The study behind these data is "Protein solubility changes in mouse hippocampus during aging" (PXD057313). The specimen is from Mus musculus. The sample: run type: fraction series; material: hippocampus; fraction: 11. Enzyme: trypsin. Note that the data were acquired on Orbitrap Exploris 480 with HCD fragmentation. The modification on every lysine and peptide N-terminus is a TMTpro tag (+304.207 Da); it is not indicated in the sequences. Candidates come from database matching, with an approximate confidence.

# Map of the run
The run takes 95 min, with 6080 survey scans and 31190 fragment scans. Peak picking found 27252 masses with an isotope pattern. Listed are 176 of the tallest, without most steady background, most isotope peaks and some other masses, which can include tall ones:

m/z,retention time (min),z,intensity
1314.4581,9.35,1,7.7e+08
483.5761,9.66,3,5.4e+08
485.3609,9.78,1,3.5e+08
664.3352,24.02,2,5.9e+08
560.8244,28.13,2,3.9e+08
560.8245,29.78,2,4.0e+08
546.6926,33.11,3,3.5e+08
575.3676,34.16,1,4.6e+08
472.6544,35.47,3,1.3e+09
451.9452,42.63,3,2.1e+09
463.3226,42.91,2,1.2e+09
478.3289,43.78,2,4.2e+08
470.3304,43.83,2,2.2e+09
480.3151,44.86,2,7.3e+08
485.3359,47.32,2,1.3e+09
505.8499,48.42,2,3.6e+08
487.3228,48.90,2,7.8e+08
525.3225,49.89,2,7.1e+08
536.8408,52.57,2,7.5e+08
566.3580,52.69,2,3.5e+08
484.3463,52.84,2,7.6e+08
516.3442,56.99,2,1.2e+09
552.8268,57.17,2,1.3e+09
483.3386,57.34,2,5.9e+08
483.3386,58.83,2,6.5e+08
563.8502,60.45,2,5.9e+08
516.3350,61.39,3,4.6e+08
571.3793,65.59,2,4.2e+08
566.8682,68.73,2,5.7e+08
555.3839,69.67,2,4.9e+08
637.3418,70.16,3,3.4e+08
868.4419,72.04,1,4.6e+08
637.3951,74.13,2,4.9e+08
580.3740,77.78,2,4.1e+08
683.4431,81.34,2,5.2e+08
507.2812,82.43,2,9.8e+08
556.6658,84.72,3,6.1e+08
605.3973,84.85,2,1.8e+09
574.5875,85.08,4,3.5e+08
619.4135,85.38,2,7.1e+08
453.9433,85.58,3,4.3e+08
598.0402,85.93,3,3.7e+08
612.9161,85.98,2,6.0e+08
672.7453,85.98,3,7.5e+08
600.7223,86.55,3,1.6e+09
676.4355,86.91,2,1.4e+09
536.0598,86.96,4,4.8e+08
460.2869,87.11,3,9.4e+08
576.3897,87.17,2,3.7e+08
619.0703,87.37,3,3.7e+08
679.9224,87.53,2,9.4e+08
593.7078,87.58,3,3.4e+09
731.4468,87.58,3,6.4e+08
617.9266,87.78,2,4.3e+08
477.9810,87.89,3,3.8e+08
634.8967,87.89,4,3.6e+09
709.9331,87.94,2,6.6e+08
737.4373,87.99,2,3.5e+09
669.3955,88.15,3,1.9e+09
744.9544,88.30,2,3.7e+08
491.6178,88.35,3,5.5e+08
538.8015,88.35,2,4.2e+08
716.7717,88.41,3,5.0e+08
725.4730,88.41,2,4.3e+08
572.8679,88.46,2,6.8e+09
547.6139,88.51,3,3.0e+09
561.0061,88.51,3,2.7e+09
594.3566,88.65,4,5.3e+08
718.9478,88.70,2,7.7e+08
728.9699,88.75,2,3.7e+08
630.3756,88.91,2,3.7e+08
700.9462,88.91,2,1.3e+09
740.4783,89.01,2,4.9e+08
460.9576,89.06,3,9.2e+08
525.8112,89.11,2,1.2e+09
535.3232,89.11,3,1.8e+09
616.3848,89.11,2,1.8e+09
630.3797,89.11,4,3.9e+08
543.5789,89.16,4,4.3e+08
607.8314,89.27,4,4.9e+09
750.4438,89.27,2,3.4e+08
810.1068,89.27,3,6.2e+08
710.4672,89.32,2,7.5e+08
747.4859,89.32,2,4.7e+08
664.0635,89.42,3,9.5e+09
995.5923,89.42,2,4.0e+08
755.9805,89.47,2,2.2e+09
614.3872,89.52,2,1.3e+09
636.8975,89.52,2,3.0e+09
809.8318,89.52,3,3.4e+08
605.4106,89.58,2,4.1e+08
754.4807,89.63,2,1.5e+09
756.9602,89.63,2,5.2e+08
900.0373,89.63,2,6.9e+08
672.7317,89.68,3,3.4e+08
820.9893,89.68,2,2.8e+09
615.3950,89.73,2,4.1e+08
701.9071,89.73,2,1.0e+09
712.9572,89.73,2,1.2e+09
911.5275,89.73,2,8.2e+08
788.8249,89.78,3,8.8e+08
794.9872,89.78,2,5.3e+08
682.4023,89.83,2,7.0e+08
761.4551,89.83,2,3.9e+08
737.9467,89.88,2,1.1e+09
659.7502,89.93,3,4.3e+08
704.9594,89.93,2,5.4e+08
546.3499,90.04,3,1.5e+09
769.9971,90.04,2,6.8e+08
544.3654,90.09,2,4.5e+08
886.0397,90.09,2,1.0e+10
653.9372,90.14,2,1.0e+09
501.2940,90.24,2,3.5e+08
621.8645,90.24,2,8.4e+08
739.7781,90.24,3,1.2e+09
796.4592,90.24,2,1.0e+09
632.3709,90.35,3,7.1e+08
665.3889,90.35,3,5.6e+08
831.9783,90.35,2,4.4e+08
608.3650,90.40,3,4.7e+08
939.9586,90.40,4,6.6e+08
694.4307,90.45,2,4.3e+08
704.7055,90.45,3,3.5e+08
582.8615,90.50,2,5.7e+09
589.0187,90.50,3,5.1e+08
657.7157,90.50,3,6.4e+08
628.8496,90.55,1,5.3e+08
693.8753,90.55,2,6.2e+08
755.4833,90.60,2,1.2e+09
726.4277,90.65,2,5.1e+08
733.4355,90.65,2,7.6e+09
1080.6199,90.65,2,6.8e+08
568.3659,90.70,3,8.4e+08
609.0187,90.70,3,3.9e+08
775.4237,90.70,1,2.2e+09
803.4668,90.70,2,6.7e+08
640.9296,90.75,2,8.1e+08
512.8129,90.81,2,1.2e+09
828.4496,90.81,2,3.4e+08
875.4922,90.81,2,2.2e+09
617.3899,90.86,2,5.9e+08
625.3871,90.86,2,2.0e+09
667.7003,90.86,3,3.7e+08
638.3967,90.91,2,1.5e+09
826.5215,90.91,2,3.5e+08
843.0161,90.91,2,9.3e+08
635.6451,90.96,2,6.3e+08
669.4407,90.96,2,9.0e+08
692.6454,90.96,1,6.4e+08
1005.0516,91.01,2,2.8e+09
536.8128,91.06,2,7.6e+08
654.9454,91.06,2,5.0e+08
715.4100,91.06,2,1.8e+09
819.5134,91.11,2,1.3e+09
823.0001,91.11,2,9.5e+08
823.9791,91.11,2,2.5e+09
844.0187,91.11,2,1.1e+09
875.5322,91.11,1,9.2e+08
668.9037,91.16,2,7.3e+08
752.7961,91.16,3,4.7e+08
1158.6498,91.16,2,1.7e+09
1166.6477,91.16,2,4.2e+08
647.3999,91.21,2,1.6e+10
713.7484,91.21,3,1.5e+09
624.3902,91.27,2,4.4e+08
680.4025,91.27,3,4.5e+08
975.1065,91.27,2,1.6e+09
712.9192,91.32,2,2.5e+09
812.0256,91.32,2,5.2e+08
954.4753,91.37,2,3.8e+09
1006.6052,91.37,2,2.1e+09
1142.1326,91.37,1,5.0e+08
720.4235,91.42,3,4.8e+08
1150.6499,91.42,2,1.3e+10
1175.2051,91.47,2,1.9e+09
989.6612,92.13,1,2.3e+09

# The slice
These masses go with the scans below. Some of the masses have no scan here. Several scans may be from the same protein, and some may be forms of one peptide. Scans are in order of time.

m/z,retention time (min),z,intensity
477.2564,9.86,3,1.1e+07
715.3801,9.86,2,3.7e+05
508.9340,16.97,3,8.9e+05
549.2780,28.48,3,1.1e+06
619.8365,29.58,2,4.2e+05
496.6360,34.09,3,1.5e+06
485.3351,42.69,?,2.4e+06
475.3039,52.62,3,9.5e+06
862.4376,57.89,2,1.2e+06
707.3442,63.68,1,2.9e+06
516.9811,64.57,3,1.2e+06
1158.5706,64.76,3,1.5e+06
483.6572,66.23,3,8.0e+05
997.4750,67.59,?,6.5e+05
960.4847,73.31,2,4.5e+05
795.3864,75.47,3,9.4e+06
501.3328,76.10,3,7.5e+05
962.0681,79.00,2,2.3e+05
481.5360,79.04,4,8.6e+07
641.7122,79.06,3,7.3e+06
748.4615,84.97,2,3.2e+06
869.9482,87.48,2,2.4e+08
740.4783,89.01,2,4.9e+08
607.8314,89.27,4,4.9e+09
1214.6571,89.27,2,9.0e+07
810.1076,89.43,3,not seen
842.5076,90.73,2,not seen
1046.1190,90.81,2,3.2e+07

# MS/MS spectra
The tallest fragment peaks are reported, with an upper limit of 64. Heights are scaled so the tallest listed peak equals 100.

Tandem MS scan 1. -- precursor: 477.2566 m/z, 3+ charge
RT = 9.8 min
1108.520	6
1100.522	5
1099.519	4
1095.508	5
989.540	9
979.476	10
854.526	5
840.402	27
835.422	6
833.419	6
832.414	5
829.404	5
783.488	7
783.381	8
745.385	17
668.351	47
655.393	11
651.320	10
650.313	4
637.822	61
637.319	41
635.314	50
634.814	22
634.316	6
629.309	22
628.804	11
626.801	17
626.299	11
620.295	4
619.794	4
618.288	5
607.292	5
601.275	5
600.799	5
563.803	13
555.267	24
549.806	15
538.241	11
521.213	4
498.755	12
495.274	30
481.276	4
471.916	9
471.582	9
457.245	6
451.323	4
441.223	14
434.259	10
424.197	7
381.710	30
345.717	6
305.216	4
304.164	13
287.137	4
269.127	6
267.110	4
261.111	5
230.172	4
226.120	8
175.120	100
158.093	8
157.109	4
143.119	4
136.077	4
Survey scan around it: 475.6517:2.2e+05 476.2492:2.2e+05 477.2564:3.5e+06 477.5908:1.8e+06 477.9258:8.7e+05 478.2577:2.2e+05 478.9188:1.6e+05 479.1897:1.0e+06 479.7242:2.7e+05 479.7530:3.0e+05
Ion assignments: 175.120 = y1 +R, 304.164 = y2 +E, 441.223 = y3 +H, 555.267 = y4 +N, 668.351 = y5 +I, 783.381 = y6 +D, 840.402 = y7 +G, 498.755 = y8(2+) +R, 434.259 = b1 +E, 381.710 = b4(2+) +RGD, 989.540 = b6 +IN, 495.274 = b6(2+), 563.803 = b7(2+) +H, 157.109 = y1-H2O, 158.093 = y1-NH3, 287.137 = y2-NH3, 424.197 = y3-NH3, 538.241 = y4-NH3, 651.320 = y5-NH3, 979.476 = y8-NH3, 745.385 = b4-NH3, 471.582 = parent-NH3(3+), 267.110 = int HE, 305.216 = tag ion, 471.916 = parent-NH3(3+) 13C
Peptide call: ERGDINHER
Confidence in the match: 99%
From: Sodium/potassium-transporting ATPase subunit beta-1 (Atp1b1, P14094)

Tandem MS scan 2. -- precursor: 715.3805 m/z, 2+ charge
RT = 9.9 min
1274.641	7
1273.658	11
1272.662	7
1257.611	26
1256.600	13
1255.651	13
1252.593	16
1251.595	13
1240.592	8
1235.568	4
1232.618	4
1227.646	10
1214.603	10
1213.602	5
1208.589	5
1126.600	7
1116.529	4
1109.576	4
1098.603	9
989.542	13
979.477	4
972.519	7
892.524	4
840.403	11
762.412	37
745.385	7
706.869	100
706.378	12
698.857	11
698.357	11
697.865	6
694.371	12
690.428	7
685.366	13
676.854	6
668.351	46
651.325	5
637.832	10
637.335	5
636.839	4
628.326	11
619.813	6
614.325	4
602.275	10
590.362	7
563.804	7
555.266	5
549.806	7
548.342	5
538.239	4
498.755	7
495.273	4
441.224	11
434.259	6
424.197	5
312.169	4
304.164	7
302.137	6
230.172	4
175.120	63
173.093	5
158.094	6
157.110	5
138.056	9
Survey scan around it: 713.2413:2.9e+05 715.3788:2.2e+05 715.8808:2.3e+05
Same neutral mass as scan 1, at another charge and at about the same time. The peaks in common include scan 1's b7(2+), y1, y2, y3, y4, y5, y7 and y8(2+).
Ion assignments: 175.120 = y1 +R, 304.164 = y2 +E, 441.224 = y3 +H, 555.266 = y4 +N, 668.351 = y5 +I, 840.403 = y7 +GD, 498.755 = y8(2+) +R, 434.259 = b1 +E, 590.362 = b2 +R, 762.412 = b4 +GD, 989.542 = b6 +IN, 495.273 = b6(2+), 1126.600 = b7 +H, 563.804 = b7(2+), 1255.651 = b8 +E, 628.326 = b8(2+), 157.110 = y1-H2O, 158.094 = y1-NH3, 424.197 = y3-NH3, 538.239 = y4-NH3, 651.325 = y5-NH3, 979.477 = y8-NH3, 745.385 = b4-NH3, 972.519 = b6-NH3, 1109.576 = b7-NH3, 619.813 = b8-NH3(2+), 1098.603 = a7, 1227.646 = a8, 706.378 = parent-H2O(2+), 706.869 = parent-NH3(2+)
Peptide call: ERGDINHER
Confidence in the match: 99%
From: Sodium/potassium-transporting ATPase subunit beta-1 (Atp1b1, P14094)

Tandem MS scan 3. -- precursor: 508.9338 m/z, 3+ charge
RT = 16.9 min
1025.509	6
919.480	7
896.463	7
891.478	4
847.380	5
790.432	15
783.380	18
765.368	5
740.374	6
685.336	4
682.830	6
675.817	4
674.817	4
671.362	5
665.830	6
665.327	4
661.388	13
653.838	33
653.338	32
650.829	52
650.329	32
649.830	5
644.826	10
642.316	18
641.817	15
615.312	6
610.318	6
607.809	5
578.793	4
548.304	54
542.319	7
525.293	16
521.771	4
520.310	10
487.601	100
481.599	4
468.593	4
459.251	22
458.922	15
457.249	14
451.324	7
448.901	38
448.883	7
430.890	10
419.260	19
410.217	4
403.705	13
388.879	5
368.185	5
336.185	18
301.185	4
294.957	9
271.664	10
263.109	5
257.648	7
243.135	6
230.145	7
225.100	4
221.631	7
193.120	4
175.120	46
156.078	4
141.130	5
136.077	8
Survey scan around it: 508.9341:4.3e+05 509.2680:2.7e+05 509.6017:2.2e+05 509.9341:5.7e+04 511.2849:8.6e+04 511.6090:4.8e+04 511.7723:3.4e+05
Ion assignments: 175.120 = y1 +R, 230.145 = y3(2+) +QR, 368.185 = y5(2+) +EM[Oxidation], 419.260 = b1 +N, 548.304 = b2 +E, 661.388 = b3 +L, 790.432 = b4 +E, 919.480 = b5 +E, 221.631 = y3-NH3(2+), 542.319 = y4-CH4SO, 671.362 = y5-CH4SO, 336.185 = y5-CH4SO(2+), 847.380 = y6-NH3, 520.310 = a2, 891.478 = a5, 487.601 = parent-CH4SO(3+)
Peptide call: NELEEM[Oxidation]QRR
Confidence in the match: 99%
From: Synaptosomal-associated protein 25 (Snap25, P60879)

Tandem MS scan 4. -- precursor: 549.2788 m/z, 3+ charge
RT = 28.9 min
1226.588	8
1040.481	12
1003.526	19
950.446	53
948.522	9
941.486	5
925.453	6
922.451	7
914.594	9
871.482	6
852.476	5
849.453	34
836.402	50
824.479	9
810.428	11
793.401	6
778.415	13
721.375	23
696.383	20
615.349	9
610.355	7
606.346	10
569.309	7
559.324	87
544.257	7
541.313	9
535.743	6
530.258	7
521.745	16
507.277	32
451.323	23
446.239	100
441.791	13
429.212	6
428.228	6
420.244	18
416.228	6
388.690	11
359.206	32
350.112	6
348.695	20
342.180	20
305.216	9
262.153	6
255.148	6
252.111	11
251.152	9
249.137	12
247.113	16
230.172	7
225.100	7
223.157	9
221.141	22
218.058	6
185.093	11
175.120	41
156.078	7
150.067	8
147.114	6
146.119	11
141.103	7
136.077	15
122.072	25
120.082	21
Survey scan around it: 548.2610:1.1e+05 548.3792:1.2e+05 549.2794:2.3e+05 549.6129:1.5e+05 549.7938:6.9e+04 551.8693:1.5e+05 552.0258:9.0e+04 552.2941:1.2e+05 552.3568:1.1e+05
Ion assignments: 175.120 = y1 +R, 262.153 = y2 +S, 359.206 = y3 +P, 446.239 = y4 +S, 559.324 = y5 +L, 696.383 = y6 +H, 348.695 = y6(2+), 810.428 = y7 +N, 925.453 = y8 +D, 1040.481 = y9 +D, 1226.588 = y11 +SV, 420.244 = b1 +D, 507.277 = b2 +S, 606.346 = b3 +V, 721.375 = b4 +D, 836.402 = b5 +D, 950.446 = b6 +N, 544.257 = b7(2+) +H, 342.180 = y3-NH3, 428.228 = y4-H2O, 429.212 = y4-NH3, 541.313 = y5-H2O, 793.401 = y7-NH3, 535.743 = b7-NH3(2+), 922.451 = a6, 185.093 = int SP, 223.157 = int HL-CO, 251.152 = int HL, 252.111 = int NH, 305.216 = tag ion
Peptide call: DSVDDNHLSPSR
Confidence in the match: 99%
From: Potassium voltage-gated channel subfamily B member 2 (Kcnb2, A6H8H5)

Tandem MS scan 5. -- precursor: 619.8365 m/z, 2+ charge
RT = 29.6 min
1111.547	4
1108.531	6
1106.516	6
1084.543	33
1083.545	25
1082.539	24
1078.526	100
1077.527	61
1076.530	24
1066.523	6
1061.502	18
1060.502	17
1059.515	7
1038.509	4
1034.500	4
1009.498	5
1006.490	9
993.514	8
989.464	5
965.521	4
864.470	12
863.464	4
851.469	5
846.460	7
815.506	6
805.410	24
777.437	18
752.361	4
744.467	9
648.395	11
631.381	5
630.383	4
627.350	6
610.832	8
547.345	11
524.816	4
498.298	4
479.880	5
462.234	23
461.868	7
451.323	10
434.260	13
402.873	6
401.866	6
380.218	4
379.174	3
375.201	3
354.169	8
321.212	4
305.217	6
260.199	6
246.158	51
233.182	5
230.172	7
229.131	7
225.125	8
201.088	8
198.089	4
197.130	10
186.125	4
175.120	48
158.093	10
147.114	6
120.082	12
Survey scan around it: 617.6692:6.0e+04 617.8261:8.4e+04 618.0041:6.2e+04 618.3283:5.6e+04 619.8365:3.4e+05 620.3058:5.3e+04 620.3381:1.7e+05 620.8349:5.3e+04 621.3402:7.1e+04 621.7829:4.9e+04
Ion assignments: 175.120 = y1 +R, 246.158 = y2 +A, 375.201 = y3 +E, 462.234 = y4 +S, 805.410 = y7 +LTE, 434.260 = b1 +E, 547.345 = b2 +L, 648.395 = b3 +T, 777.437 = b4 +E, 864.470 = b5 +S, 993.514 = b6 +E, 158.093 = y1-NH3, 229.131 = y2-NH3, 630.383 = b3-H2O, 846.460 = b5-H2O, 965.521 = a6, 610.832 = parent-H2O(2+), 305.217 = tag ion
Peptide call: ELTESEAR
Confidence in the match: 99%
From: Isoform A2 of Microphthalmia-associated transcription factor (Mitf, Q08874-3)

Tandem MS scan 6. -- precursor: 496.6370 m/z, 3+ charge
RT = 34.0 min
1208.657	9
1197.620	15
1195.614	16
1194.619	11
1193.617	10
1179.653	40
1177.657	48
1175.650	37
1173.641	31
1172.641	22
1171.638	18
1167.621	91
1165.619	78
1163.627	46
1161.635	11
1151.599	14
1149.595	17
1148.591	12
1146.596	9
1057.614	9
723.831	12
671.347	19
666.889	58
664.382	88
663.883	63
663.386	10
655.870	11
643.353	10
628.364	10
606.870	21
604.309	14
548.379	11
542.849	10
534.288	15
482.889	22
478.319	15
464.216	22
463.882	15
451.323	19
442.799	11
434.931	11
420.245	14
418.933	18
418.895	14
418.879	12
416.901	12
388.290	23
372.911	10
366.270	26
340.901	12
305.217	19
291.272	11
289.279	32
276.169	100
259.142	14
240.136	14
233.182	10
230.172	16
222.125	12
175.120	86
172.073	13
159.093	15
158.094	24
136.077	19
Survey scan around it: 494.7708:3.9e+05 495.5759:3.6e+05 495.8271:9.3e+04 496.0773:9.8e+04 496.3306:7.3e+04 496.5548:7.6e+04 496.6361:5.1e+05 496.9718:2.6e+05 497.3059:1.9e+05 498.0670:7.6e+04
Ion assignments: 175.120 = y1 +R, 276.169 = y2 +T, 604.309 = y5 +AQE, 442.799 = b2(2+) +FK, 478.319 = b3(2+) +A, 606.870 = b5(2+) +QE, 158.094 = y1-NH3, 259.142 = y2-NH3, 305.217 = tag ion
Peptide call: FKAQETR
Confidence in the match: 90%
From: CDGSH iron-sulfur domain-containing protein 3, mitochondrial (Cisd3, B1AR13)

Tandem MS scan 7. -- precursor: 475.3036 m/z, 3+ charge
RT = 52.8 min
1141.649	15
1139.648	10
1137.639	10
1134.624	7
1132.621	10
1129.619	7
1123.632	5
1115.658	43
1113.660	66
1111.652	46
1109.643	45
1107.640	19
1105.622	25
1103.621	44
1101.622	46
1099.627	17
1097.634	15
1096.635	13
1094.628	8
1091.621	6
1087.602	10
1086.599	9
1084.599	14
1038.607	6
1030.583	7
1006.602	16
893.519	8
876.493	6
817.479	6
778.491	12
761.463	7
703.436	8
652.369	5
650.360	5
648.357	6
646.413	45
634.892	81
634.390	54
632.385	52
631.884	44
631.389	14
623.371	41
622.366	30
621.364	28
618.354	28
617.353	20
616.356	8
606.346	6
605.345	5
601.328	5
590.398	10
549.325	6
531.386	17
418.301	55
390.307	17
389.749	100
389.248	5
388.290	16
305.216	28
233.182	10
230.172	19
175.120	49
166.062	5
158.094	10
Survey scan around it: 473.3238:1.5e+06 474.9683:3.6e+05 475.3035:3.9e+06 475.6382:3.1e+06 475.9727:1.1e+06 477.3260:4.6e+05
Ion assignments: 175.120 = y1 +R, 778.491 = y4 +GNK, 389.749 = y4(2+), 893.519 = y5 +D, 1006.602 = y6 +L, 418.301 = b1 +I, 531.386 = b2 +L, 646.413 = b3 +D, 703.436 = b4 +G, 817.479 = b5 +N, 158.094 = y1-NH3, 590.398 = y2-NH3, 761.463 = y4-NH3, 876.493 = y5-NH3, 390.307 = a1, 305.216 = tag ion
Peptide call: ILDGNKR
Confidence in the match: 99%
From: Transportin-2 (Tnpo2, Q99LG2)

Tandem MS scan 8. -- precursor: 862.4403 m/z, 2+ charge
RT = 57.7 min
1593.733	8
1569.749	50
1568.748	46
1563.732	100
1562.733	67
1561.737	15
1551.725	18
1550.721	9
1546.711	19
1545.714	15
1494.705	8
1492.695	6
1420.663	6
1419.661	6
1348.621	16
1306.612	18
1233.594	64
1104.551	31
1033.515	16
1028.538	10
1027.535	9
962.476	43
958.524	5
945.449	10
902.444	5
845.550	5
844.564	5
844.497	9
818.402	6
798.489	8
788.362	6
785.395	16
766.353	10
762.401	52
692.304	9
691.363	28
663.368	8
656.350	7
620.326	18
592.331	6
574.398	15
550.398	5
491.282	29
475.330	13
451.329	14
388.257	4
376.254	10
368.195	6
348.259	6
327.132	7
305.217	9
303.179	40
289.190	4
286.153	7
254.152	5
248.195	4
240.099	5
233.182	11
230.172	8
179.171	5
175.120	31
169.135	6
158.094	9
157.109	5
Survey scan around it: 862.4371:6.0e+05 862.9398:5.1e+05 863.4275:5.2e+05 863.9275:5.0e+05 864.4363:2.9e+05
Ion assignments: 175.120 = y1 +R, 303.179 = y2 +Q, 766.353 = y6, 962.476 = y8 +PV, 1033.515 = y9 +A, 1104.551 = y10 +A, 1233.594 = y11 +E, 1348.621 = y12 +D, 376.254 = b1 +A, 491.282 = b2 +D, 620.326 = b3 +E, 691.363 = b4 +A, 762.401 = b5 +A, 958.524 = b7 +PV, 157.109 = y1-H2O, 158.094 = y1-NH3, 286.153 = y2-NH3, 692.304 = y5-NH3, 945.449 = y8-NH3, 348.259 = a1, 592.331 = a3, 663.368 = a4, 254.152 = int PVG, 368.195 = int PVGN, 305.217 = tag ion
Peptide call: ADEAAPVGNYEQR
Confidence in the match: 99%
From: Nephrocystin-1 (Nphp1, Q9QY53)

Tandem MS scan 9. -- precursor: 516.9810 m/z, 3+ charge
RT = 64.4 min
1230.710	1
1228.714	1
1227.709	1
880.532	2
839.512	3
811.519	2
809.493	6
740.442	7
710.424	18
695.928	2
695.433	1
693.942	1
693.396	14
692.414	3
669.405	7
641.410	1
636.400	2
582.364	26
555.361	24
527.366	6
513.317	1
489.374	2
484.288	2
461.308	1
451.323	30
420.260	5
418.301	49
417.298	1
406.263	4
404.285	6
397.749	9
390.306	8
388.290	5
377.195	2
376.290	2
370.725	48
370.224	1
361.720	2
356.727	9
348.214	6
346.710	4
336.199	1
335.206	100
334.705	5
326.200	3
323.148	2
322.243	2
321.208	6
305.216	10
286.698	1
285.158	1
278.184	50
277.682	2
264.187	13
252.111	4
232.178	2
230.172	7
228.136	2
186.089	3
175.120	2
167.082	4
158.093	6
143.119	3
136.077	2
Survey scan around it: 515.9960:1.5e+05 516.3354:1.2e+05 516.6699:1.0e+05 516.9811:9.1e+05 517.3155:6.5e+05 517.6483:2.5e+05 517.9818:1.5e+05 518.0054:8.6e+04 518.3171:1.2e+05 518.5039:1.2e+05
Ion assignments: 451.323 = y1 +K, 582.364 = y2 +M, 710.424 = y3 +Q, 809.493 = y4 +V, 880.532 = y5 +A, 418.301 = b1 +L, 555.361 = b2 +H, 278.184 = b2(2+), 669.405 = b3 +N, 335.206 = b3(2+), 740.442 = b4 +A, 370.725 = b4(2+), 839.512 = b5 +V, 420.260 = b5(2+), 484.288 = b6(2+) +Q, 692.414 = y3-H2O, 693.396 = y3-NH3, 326.200 = b3-H2O(2+), 361.720 = b4-H2O(2+), 390.306 = a1, 527.366 = a2, 641.410 = a3, 811.519 = a5, 158.093 = int NA-CO, 186.089 = int NA, 228.136 = int VQ, 252.111 = int HN, 285.158 = int NAV, 323.148 = int HNA, 305.216 = tag ion
Peptide call: LHNAVQMK
Confidence in the match: 99%
From: Macoilin (Maco1, Q7TQE6)

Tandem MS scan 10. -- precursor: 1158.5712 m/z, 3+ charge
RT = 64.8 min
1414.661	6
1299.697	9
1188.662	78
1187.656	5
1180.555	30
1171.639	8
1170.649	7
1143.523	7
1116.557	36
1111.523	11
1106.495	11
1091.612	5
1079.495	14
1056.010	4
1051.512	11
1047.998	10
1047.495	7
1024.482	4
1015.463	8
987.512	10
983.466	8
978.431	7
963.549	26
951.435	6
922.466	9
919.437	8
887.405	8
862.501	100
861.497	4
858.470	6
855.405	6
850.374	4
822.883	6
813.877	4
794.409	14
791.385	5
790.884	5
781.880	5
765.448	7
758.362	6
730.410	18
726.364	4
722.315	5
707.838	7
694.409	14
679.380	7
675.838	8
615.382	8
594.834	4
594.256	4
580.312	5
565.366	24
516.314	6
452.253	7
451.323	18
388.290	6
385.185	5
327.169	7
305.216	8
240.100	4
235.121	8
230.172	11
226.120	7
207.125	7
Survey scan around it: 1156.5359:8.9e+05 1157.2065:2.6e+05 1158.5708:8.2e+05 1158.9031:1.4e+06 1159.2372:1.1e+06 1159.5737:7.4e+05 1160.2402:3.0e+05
Ion assignments: 451.323 = y1 +K, 565.366 = y2 +N, 694.409 = y3 +E, 765.448 = y4 +A, 862.501 = y5 +P, 963.549 = y6 +T, 1091.612 = y7 +Q, 1188.662 = y8 +P, 594.834 = y8(2+), 452.253 = b1 +M[Oxidation], 580.312 = b2 +Q, 679.380 = b3 +V, 794.409 = b4 +D, 922.466 = b5 +Q, 1051.512 = b6 +E, 1180.555 = b7 +E, 1414.661 = b9 +PH, 707.838 = b9(2+), 758.362 = b10(2+) +T, 822.883 = b11(2+) +E, 887.405 = b12(2+) +E, 951.435 = b13(2+) +Q, 1015.463 = b14(2+) +Q, 1079.495 = b15(2+) +Q, 1143.523 = b16(2+) +Q, 1170.649 = y8-H2O, 1171.639 = y8-NH3, 1299.697 = y9-NH3, 516.314 = b2-CH4SO, 615.382 = b3-CH4SO, 730.410 = b4-CH4SO, 858.470 = b5-CH4SO, 987.512 = b6-CH4SO, 1116.557 = b7-CH4SO, 813.877 = b11-H2O(2+), 207.125 = int PH-CO, 226.120 = int QP, 235.121 = int PH, 327.169 = int PQT, 385.185 = int QQQ, 594.256 = int PHTEE, 722.315 = int PHTEEQ, 305.216 = tag ion
Peptide call: M[Oxidation]QVDQEEPHTEEQQQQPQTPAENK
Confidence in the match: 99%
From: Heat shock 70 kDa protein 4 (Hspa4, Q61316)

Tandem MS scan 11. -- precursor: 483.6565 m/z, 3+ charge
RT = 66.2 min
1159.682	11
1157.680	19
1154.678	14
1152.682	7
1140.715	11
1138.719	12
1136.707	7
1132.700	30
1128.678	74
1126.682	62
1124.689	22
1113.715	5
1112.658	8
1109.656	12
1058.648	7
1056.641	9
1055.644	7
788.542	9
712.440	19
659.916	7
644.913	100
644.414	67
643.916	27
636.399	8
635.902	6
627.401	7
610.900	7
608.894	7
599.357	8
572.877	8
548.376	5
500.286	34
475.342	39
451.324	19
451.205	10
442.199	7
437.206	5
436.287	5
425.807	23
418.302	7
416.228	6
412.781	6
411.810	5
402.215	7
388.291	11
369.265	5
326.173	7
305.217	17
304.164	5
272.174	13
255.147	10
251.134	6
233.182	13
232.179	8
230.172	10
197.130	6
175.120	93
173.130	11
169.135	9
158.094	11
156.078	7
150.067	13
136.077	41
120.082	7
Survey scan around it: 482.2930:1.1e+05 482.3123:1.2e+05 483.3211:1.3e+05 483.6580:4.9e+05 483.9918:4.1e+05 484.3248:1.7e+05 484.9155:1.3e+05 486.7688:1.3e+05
Ion assignments: 175.120 = y1 +R, 304.164 = y2 +E, 500.286 = y4 +PV, 599.357 = y5 +V, 712.440 = y6 +L, 369.265 = b1(2+) +K, 425.807 = b2(2+) +L, 475.342 = b3(2+) +V, 158.094 = y1-NH3, 326.173 = int PVE, 305.217 = tag ion
Peptide call: KLVPVER
Confidence in the match: 95%
From: Elongin-A (Eloa, Q8CB77)

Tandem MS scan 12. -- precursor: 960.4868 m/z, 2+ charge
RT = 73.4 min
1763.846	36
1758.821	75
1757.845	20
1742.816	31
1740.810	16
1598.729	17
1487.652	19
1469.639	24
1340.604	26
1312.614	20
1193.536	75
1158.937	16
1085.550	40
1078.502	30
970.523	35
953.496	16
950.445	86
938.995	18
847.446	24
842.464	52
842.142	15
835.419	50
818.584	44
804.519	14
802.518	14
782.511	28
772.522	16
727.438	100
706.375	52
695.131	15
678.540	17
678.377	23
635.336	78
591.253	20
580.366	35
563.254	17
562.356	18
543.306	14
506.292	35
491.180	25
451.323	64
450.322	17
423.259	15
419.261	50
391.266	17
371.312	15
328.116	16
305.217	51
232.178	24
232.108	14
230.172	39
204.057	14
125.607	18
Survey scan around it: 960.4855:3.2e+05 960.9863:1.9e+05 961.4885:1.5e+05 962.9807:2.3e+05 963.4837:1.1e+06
Ion assignments: 451.323 = y1 +K, 580.366 = y2 +E, 727.438 = y3 +F, 842.464 = y4 +D, 970.523 = y5 +Q, 1085.550 = y6 +D, 419.261 = b1 +N, 506.292 = b2 +S, 635.336 = b3 +E, 706.375 = b4 +A, 835.419 = b5 +E, 950.445 = b6 +D, 1078.502 = b7 +Q, 1193.536 = b8 +D, 1340.604 = b9 +F, 1469.639 = b10 +E, 562.356 = y2-H2O, 953.496 = y5-NH3, 391.266 = a1, 678.377 = a4, 1312.614 = a9, 305.217 = tag ion
Peptide call: NSEAEDQDFEK
Confidence in the match: 99%
From: Elongin-A (Eloa, Q8CB77)

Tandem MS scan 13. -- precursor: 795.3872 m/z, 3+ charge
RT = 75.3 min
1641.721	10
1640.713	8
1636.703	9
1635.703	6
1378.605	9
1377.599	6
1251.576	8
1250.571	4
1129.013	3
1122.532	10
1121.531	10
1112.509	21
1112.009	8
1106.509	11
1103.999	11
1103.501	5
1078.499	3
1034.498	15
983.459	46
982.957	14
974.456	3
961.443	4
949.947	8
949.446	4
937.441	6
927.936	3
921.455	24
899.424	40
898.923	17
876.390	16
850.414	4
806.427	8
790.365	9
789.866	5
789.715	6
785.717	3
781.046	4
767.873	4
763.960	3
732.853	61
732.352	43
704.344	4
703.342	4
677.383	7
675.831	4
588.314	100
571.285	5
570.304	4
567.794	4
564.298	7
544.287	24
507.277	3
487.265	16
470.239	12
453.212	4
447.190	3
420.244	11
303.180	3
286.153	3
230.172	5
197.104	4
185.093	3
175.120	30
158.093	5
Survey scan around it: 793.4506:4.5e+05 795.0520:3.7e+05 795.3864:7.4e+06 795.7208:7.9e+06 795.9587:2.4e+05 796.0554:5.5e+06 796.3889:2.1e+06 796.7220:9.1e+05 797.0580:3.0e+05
Ion assignments: 175.120 = y1 +R, 303.180 = y2 +Q, 487.265 = y4 +PS, 588.314 = y5 +T, 703.342 = y6 +D, 850.414 = y7 +F, 937.441 = y8 +S, 1034.498 = y9 +P, 1121.531 = y10 +S, 1250.571 = y11 +E, 732.352 = y13(2+) +GR, 789.866 = y14(2+) +D, 982.957 = y18(2+), 420.244 = b1 +D, 507.277 = b2 +S, 564.298 = b3 +G, 677.383 = b4 +L, 806.427 = b5 +E, 921.455 = b6 +D, 567.794 = b8(2+) +GR, 675.831 = b10(2+) +ES, 767.873 = b12(2+) +PS, 898.923 = b14(2+) +FD, 949.446 = b15(2+) +T, 158.093 = y1-NH3, 286.153 = y2-NH3, 470.239 = y4-NH3, 570.304 = y5-H2O, 571.285 = y5-NH3, 789.715 = parent-NH3(3+), 185.093 = int SP, 447.190 = int PSFD, 732.853 = y13(2+) 13C, 1122.532 = y10 13C
Peptide call: DSGLEDGRESPSFDTPSQR
Confidence in the match: 99%
From: Sodium-driven chloride bicarbonate exchanger (Slc4a10, Q5DTL9)

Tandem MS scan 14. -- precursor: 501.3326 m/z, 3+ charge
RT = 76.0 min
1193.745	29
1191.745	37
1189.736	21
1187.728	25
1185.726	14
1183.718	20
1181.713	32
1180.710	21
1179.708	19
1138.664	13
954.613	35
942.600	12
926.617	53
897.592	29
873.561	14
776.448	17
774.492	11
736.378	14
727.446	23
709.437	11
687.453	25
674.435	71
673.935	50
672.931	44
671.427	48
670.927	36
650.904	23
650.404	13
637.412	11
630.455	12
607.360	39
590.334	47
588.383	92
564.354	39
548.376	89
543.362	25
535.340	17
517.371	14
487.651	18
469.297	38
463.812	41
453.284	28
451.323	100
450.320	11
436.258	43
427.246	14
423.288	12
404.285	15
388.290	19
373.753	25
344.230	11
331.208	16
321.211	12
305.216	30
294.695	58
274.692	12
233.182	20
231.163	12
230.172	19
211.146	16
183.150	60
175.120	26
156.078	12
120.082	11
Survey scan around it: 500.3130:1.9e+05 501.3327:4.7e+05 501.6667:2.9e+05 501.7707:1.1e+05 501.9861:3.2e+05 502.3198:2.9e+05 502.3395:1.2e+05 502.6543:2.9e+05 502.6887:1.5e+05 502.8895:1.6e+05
Ion assignments: 451.323 = y1 +K, 548.376 = y2 +P, 274.692 = y2(2+), 942.600 = y6, 231.163 = b1(2+) +R, 954.613 = b6, 543.362 = b2-NH3, 727.446 = b4-NH3, 469.297 = b6-NH3(2+), 926.617 = a6, 305.216 = tag ion
Peptide call: RVPSPLPK
Confidence in the match: 95%
From: Ubiquitin-associated domain-containing protein 1 (Ubac1, Q8VDI7)

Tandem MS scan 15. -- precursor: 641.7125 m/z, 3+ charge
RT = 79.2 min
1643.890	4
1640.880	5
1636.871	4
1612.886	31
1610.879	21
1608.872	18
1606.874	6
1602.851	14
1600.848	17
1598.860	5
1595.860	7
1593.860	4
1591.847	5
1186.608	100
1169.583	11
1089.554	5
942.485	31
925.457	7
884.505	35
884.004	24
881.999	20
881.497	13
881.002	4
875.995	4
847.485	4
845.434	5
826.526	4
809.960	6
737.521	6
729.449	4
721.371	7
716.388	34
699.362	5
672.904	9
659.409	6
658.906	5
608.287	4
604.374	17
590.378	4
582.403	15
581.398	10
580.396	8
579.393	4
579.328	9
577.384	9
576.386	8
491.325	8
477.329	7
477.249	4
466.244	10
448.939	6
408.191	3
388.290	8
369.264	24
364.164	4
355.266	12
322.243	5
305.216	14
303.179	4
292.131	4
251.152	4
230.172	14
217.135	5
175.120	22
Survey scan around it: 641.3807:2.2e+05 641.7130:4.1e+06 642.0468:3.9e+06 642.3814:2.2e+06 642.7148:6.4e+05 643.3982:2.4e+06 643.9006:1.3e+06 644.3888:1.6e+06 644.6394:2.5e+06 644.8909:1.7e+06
Ion assignments: 175.120 = y1 +R, 303.179 = y2 +Q, 466.244 = y3 +Y, 579.328 = y4 +L, 716.388 = y5 +H, 845.434 = y6 +E, 942.485 = y7 +P, 1089.554 = y8 +F, 1186.608 = y9 +P, 737.521 = b1 +K, 369.264 = b1(2+), 491.325 = b3(2+) +PF, 604.374 = b5(2+) +PE, 672.904 = b6(2+) +H, 729.449 = b7(2+) +L, 699.362 = y5-NH3, 925.457 = y7-NH3, 1169.583 = y9-NH3, 251.152 = int HL, 292.131 = int YQ, 364.164 = int PEH, 477.249 = int PEHL, 608.287 = int PFPEH, 721.371 = int PFPEHL, 305.216 = tag ion
Peptide call: KPFPEHLYQR
Confidence in the match: 99%
From: Dihydropyrimidinase-related protein 1 (Crmp1, P97427)

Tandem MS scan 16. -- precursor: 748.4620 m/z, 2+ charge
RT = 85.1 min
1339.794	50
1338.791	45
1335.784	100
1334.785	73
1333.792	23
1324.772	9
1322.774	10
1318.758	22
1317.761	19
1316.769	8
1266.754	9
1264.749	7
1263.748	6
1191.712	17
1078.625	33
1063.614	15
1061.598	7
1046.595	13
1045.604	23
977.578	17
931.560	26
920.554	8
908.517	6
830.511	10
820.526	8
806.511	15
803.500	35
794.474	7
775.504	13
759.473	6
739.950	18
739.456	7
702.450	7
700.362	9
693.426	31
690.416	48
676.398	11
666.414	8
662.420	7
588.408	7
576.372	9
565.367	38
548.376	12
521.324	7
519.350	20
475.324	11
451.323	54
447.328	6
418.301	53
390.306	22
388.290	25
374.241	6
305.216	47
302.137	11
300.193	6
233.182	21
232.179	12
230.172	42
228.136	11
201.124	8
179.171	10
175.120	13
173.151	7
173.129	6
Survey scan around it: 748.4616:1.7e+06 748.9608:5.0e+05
Ion assignments: 451.323 = y1 +K, 565.367 = y2 +N, 693.426 = y3 +Q, 806.511 = y4 +L, 920.554 = y5 +N, 977.578 = y6 +G, 1078.625 = y7 +T, 418.301 = b1 +L, 519.350 = b2 +T, 576.372 = b3 +G, 690.416 = b4 +N, 803.500 = b5 +L, 931.560 = b6 +Q, 1045.604 = b7 +N, 676.398 = y3-NH3, 1061.598 = y7-NH3, 390.306 = a1, 548.376 = a3, 662.420 = a4, 775.504 = a5, 739.456 = parent-H2O(2+), 739.950 = parent-NH3(2+), 305.216 = tag ion
Peptide call: LTGNLQNK
Confidence in the match: 99%
From: Metadherin (Mtdh, F6QHD1)
Further peaks fit a co-eluting peptide: GLLNGASQK/2 at m/z 748.46, with 475.324 = b2, 588.408 = b3, 666.414 = y3, 702.450 = b4, 759.473 = b5, 794.474 = y5, 830.511 = b6, 908.517 = y6

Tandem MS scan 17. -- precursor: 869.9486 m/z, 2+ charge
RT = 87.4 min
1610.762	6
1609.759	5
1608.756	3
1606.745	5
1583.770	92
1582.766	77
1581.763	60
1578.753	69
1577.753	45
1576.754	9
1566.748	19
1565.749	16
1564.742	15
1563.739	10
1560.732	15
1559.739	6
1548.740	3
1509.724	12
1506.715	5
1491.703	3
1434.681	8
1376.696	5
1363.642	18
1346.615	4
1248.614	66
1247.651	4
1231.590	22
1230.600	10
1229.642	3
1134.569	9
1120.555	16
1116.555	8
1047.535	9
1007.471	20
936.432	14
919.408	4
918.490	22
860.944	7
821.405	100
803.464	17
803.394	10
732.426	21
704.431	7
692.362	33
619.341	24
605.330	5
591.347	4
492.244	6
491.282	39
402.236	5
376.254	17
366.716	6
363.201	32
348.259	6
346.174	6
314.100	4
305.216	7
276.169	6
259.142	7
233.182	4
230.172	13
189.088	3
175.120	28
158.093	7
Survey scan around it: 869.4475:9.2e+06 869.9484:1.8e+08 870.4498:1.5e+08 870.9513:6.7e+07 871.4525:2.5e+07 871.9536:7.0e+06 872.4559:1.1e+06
Ion assignments: 175.120 = y1 +R, 276.169 = y2 +T, 363.201 = y3 +S, 492.244 = y4 +E, 605.330 = y5 +L, 692.362 = y6 +S, 821.405 = y7 +E, 936.432 = y8 +D, 1007.471 = y9 +A, 1120.555 = y10 +L, 1248.614 = y11 +Q, 1363.642 = y12 +D, 376.254 = b1 +A, 491.282 = b2 +D, 619.341 = b3 +Q, 732.426 = b4 +L, 803.464 = b5 +A, 918.490 = b6 +D, 1047.535 = b7 +E, 1134.569 = b8 +S, 1247.651 = b9 +L, 1376.696 = b10 +E, 158.093 = y1-NH3, 259.142 = y2-NH3, 346.174 = y3-NH3, 803.394 = y7-H2O, 919.408 = y8-NH3, 1230.600 = y11-H2O, 1231.590 = y11-NH3, 1346.615 = y12-NH3, 1116.555 = b8-H2O, 1229.642 = b9-H2O, 348.259 = a1, 591.347 = a3, 704.431 = a4, 860.944 = parent-H2O(2+), 189.088 = int ST, 305.216 = tag ion
Peptide call: ADQLADESLESTR
Confidence in the match: 99%
From: Synaptosomal-associated protein 25 (Snap25, P60879)

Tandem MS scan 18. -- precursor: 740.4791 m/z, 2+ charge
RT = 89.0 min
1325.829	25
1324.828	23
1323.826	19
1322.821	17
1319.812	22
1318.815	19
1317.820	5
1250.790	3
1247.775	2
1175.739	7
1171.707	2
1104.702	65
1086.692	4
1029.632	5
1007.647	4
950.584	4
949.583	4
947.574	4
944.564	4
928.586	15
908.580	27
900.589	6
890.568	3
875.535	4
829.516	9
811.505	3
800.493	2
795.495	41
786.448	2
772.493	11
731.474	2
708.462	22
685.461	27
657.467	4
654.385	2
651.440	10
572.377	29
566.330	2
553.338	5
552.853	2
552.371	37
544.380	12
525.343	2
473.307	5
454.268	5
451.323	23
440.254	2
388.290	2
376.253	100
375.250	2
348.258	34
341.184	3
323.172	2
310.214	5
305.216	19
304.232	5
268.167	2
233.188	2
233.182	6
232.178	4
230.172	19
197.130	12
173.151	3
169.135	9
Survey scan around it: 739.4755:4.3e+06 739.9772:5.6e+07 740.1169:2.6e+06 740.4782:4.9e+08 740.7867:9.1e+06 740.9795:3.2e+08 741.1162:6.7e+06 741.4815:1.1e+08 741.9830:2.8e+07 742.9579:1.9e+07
Ion assignments: 451.323 = y1 +K, 552.371 = y2 +T, 651.440 = y3 +V, 708.462 = y4 +G, 795.495 = y5 +S, 908.580 = y6 +I, 1007.647 = y7 +V, 1104.702 = y8 +P, 552.853 = y8(2+), 376.253 = b1 +A, 473.307 = b2 +P, 572.377 = b3 +V, 685.461 = b4 +I, 772.493 = b5 +S, 829.516 = b6 +G, 928.586 = b7 +V, 1029.632 = b8 +T, 890.568 = y6-H2O, 1086.692 = y8-H2O, 811.505 = b6-H2O, 348.258 = a1, 544.380 = a3, 657.467 = a4, 900.589 = a7, 731.474 = parent-H2O(2+), 169.135 = int PV-CO, 197.130 = int PV, 310.214 = int PVI, 454.268 = int PVISG, 553.338 = int PVISGV, 305.216 = tag ion
Peptide call: APVISGVTK
Confidence in the match: 99%
From: Tubulin polymerization-promoting protein (Tppp, Q7TQD2)

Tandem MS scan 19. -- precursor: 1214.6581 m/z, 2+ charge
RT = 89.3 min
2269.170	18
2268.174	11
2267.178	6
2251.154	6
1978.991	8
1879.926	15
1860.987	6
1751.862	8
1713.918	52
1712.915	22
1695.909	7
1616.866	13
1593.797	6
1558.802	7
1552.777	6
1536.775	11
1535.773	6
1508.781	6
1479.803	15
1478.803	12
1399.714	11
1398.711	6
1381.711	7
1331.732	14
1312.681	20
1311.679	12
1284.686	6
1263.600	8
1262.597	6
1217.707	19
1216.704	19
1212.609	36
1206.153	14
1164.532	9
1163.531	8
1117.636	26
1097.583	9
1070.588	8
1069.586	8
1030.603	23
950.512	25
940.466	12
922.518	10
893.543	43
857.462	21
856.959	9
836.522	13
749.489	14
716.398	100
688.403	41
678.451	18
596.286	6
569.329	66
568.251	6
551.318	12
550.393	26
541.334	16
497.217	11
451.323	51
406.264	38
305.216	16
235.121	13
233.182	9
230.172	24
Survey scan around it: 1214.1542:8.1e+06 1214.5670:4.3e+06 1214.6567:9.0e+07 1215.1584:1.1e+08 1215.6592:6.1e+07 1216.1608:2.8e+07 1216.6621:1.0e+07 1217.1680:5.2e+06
Ion assignments: 451.323 = y1 +K, 550.393 = y2 +V, 678.451 = y3 +Q, 749.489 = y4 +A, 836.522 = y5 +S, 893.543 = y6 +G, 1030.603 = y7 +H, 1117.636 = y8 +S, 1216.704 = y9 +V, 1331.732 = y10 +D, 1478.803 = y11 +F, 1712.915 = y13 +PH, 856.959 = y13(2+), 406.264 = b1 +T, 569.329 = b2 +Y, 716.398 = b3 +F, 950.512 = b5 +PH, 1097.583 = b6 +F, 1212.609 = b7 +D, 1311.679 = b8 +V, 1398.711 = b9 +S, 1535.773 = b10 +H, 551.318 = b2-H2O, 541.334 = a2, 688.403 = a3, 922.518 = a5, 1069.586 = a6, 1206.153 = parent-NH3(2+), 235.121 = int PH, 497.217 = int PHFD, 596.286 = int PHFDV, 305.216 = tag ion, 1070.588 = a6 13C, 1217.707 = y9 13C, 1479.803 = y11 13C
Peptide call: TYFPHFDVSHGSAQVK
Confidence in the match: 99%
From: Hemoglobin subunit alpha (Hba, P01942) (or a close relative)

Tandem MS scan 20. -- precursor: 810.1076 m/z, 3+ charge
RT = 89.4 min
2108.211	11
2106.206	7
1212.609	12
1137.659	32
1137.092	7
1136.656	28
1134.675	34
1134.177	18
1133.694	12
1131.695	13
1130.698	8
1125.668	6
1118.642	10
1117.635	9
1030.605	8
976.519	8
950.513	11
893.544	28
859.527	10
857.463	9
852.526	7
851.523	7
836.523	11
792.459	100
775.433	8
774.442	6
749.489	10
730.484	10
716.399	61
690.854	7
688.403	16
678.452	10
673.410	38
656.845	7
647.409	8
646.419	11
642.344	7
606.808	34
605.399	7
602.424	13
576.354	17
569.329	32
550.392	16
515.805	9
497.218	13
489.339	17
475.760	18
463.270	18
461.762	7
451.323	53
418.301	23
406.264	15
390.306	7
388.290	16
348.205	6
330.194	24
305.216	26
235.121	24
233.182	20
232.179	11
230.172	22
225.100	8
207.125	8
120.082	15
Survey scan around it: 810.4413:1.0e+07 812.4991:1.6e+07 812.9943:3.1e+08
The same neutral mass as scan 19, at another charge and at about the same time. The peaks in common include that scan's y1, y2, y3, y4, y5, y6, y7 and y8.
Ion assignments: 451.323 = y1 +K, 550.392 = y2 +V, 678.452 = y3 +Q, 749.489 = y4 +A, 836.523 = y5 +S, 893.544 = y6 +G, 1030.605 = y7 +H, 515.805 = y7(2+), 1117.635 = y8 +S, 406.264 = b1 +T, 569.329 = b2 +Y, 716.399 = b3 +F, 950.513 = b5 +PH, 475.760 = b5(2+), 1212.609 = b7 +FD, 606.808 = b7(2+), 690.854 = b9-H2O(2+), 688.403 = a3, 497.218 = int PHFD, 120.082 = immonium F, 305.216 = tag ion, 1118.642 = y8 13C
Peptide call: TYFPHFDVSHGSAQVK
Confidence in the match: 99%
From: Hemoglobin subunit alpha (Hba, P01942) (or a close relative)

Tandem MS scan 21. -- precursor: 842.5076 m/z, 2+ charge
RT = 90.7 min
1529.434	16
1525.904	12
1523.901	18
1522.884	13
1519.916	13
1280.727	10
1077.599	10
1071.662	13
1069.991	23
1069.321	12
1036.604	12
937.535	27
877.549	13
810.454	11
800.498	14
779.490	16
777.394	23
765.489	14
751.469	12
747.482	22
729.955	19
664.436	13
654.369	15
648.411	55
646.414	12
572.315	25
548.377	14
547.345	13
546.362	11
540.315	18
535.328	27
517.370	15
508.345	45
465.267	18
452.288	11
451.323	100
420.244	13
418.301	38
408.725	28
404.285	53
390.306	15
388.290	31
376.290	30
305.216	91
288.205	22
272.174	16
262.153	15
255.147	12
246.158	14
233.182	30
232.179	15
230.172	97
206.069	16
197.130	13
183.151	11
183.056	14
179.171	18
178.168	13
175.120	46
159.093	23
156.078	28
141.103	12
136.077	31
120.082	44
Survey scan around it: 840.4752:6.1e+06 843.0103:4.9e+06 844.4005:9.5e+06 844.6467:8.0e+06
Ion assignments: 451.323 = y1 +K, 508.345 = y2 +G, 664.436 = y4 +GV, 751.469 = y5 +S, 937.535 = y7 +GE, 1036.604 = y8 +V, 1280.727 = y10 +ML, 404.285 = b1 +V, 535.328 = b2 +M, 648.411 = b3 +L, 747.482 = b4 +V, 1077.599 = b8, 376.290 = a1, 305.216 = tag ion
Peptide call: VMLVGESGVGK
Confidence in the match: 99%
From: GTP-binding protein REM 2 (Rem2, Q8VEL9)

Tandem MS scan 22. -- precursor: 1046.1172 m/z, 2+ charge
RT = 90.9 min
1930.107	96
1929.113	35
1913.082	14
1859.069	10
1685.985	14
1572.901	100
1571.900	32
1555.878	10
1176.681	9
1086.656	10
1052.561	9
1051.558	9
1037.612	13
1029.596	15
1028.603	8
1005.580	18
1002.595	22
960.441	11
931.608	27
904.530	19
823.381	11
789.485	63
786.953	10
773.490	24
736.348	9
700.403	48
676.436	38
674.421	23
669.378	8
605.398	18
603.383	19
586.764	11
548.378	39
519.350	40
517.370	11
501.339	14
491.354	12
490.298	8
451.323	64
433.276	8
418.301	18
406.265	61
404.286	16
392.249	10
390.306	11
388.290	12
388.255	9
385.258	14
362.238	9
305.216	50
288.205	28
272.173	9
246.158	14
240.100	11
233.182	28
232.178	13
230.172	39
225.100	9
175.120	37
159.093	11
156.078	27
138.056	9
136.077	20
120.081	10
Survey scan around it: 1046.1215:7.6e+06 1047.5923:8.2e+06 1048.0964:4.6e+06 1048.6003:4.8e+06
Ion assignments: 451.323 = y1 +K, 548.378 = y2 +P, 789.485 = y5 +PGS, 1086.656 = y8 +PTV, 433.276 = b1 +Q, 490.298 = b2 +G, 603.383 = b3 +I, 674.421 = b4 +A, 773.490 = b5 +V, 904.530 = b6 +M, 1005.580 = b7 +T, 700.403 = y11-H2O(2+), 1037.612 = parent-NH3(2+), 305.216 = tag ion
Peptide call: QGIAVMTPTVPGSPK
Confidence in the match: 98%
From: SH3 and multiple ankyrin repeat domains protein 2 (Shank2, Q80Z38)

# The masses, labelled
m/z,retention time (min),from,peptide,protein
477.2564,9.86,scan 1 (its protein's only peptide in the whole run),ERGDINHER,Atp1b1 (rests on one peptide)
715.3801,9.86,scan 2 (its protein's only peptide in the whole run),ERGDINHER,Atp1b1 (rests on one peptide)
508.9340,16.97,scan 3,NELEEM[Oxidation]QRR,Snap25
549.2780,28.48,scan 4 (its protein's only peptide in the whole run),DSVDDNHLSPSR,Kcnb2 (rests on one peptide)
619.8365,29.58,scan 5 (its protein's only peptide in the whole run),ELTESEAR,Mitf (rests on one peptide)
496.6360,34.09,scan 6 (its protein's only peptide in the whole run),FKAQETR,Cisd3 (rests on one peptide)
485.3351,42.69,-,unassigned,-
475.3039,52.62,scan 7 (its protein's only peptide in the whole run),ILDGNKR,Tnpo2 (rests on one peptide)
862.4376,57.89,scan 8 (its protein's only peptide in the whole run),ADEAAPVGNYEQR,Nphp1 (rests on one peptide)
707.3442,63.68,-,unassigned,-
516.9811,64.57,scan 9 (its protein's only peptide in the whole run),LHNAVQMK,Maco1 (rests on one peptide)
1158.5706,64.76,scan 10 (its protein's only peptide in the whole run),M[Oxidation]QVDQEEPHTEEQQQQPQTPAENK,Hspa4 (rests on one peptide)
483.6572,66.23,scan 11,KLVPVER,Eloa
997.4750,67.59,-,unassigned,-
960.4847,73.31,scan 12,NSEAEDQDFEK,Eloa
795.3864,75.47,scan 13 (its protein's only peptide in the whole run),DSGLEDGRESPSFDTPSQR,Slc4a10 (rests on one peptide)
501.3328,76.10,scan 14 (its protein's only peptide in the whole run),RVPSPLPK,Ubac1 (rests on one peptide)
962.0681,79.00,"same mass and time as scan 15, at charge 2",KPFPEHLYQR,Crmp1
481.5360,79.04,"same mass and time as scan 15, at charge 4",KPFPEHLYQR,Crmp1
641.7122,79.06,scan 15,KPFPEHLYQR,Crmp1
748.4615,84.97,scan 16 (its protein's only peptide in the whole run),LTGNLQNK,Mtdh (rests on one peptide)
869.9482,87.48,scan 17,ADQLADESLESTR,Snap25
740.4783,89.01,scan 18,APVISGVTK,Tppp
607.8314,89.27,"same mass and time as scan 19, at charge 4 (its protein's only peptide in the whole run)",TYFPHFDVSHGSAQVK,Hba (or a close relative) (rests on one peptide)
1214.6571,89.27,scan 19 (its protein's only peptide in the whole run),TYFPHFDVSHGSAQVK,Hba (or a close relative) (rests on one peptide)
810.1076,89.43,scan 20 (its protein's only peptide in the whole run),TYFPHFDVSHGSAQVK,Hba (or a close relative) (rests on one peptide)
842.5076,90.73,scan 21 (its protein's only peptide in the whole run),VMLVGESGVGK,Rem2 (rests on one peptide)
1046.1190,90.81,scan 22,QGIAVMTPTVPGSPK,Shank2

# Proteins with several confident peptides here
- Scans 3 and 17: 2 peptides of Synaptosomal-associated protein 25 (Snap25, P60879). These scans cover residues 9-30 of its 206 residues.
- Scans 11 and 12: 2 peptides of Elongin-A (Eloa, Q8CB77). These scans cover residues 74-91 of its 773 residues.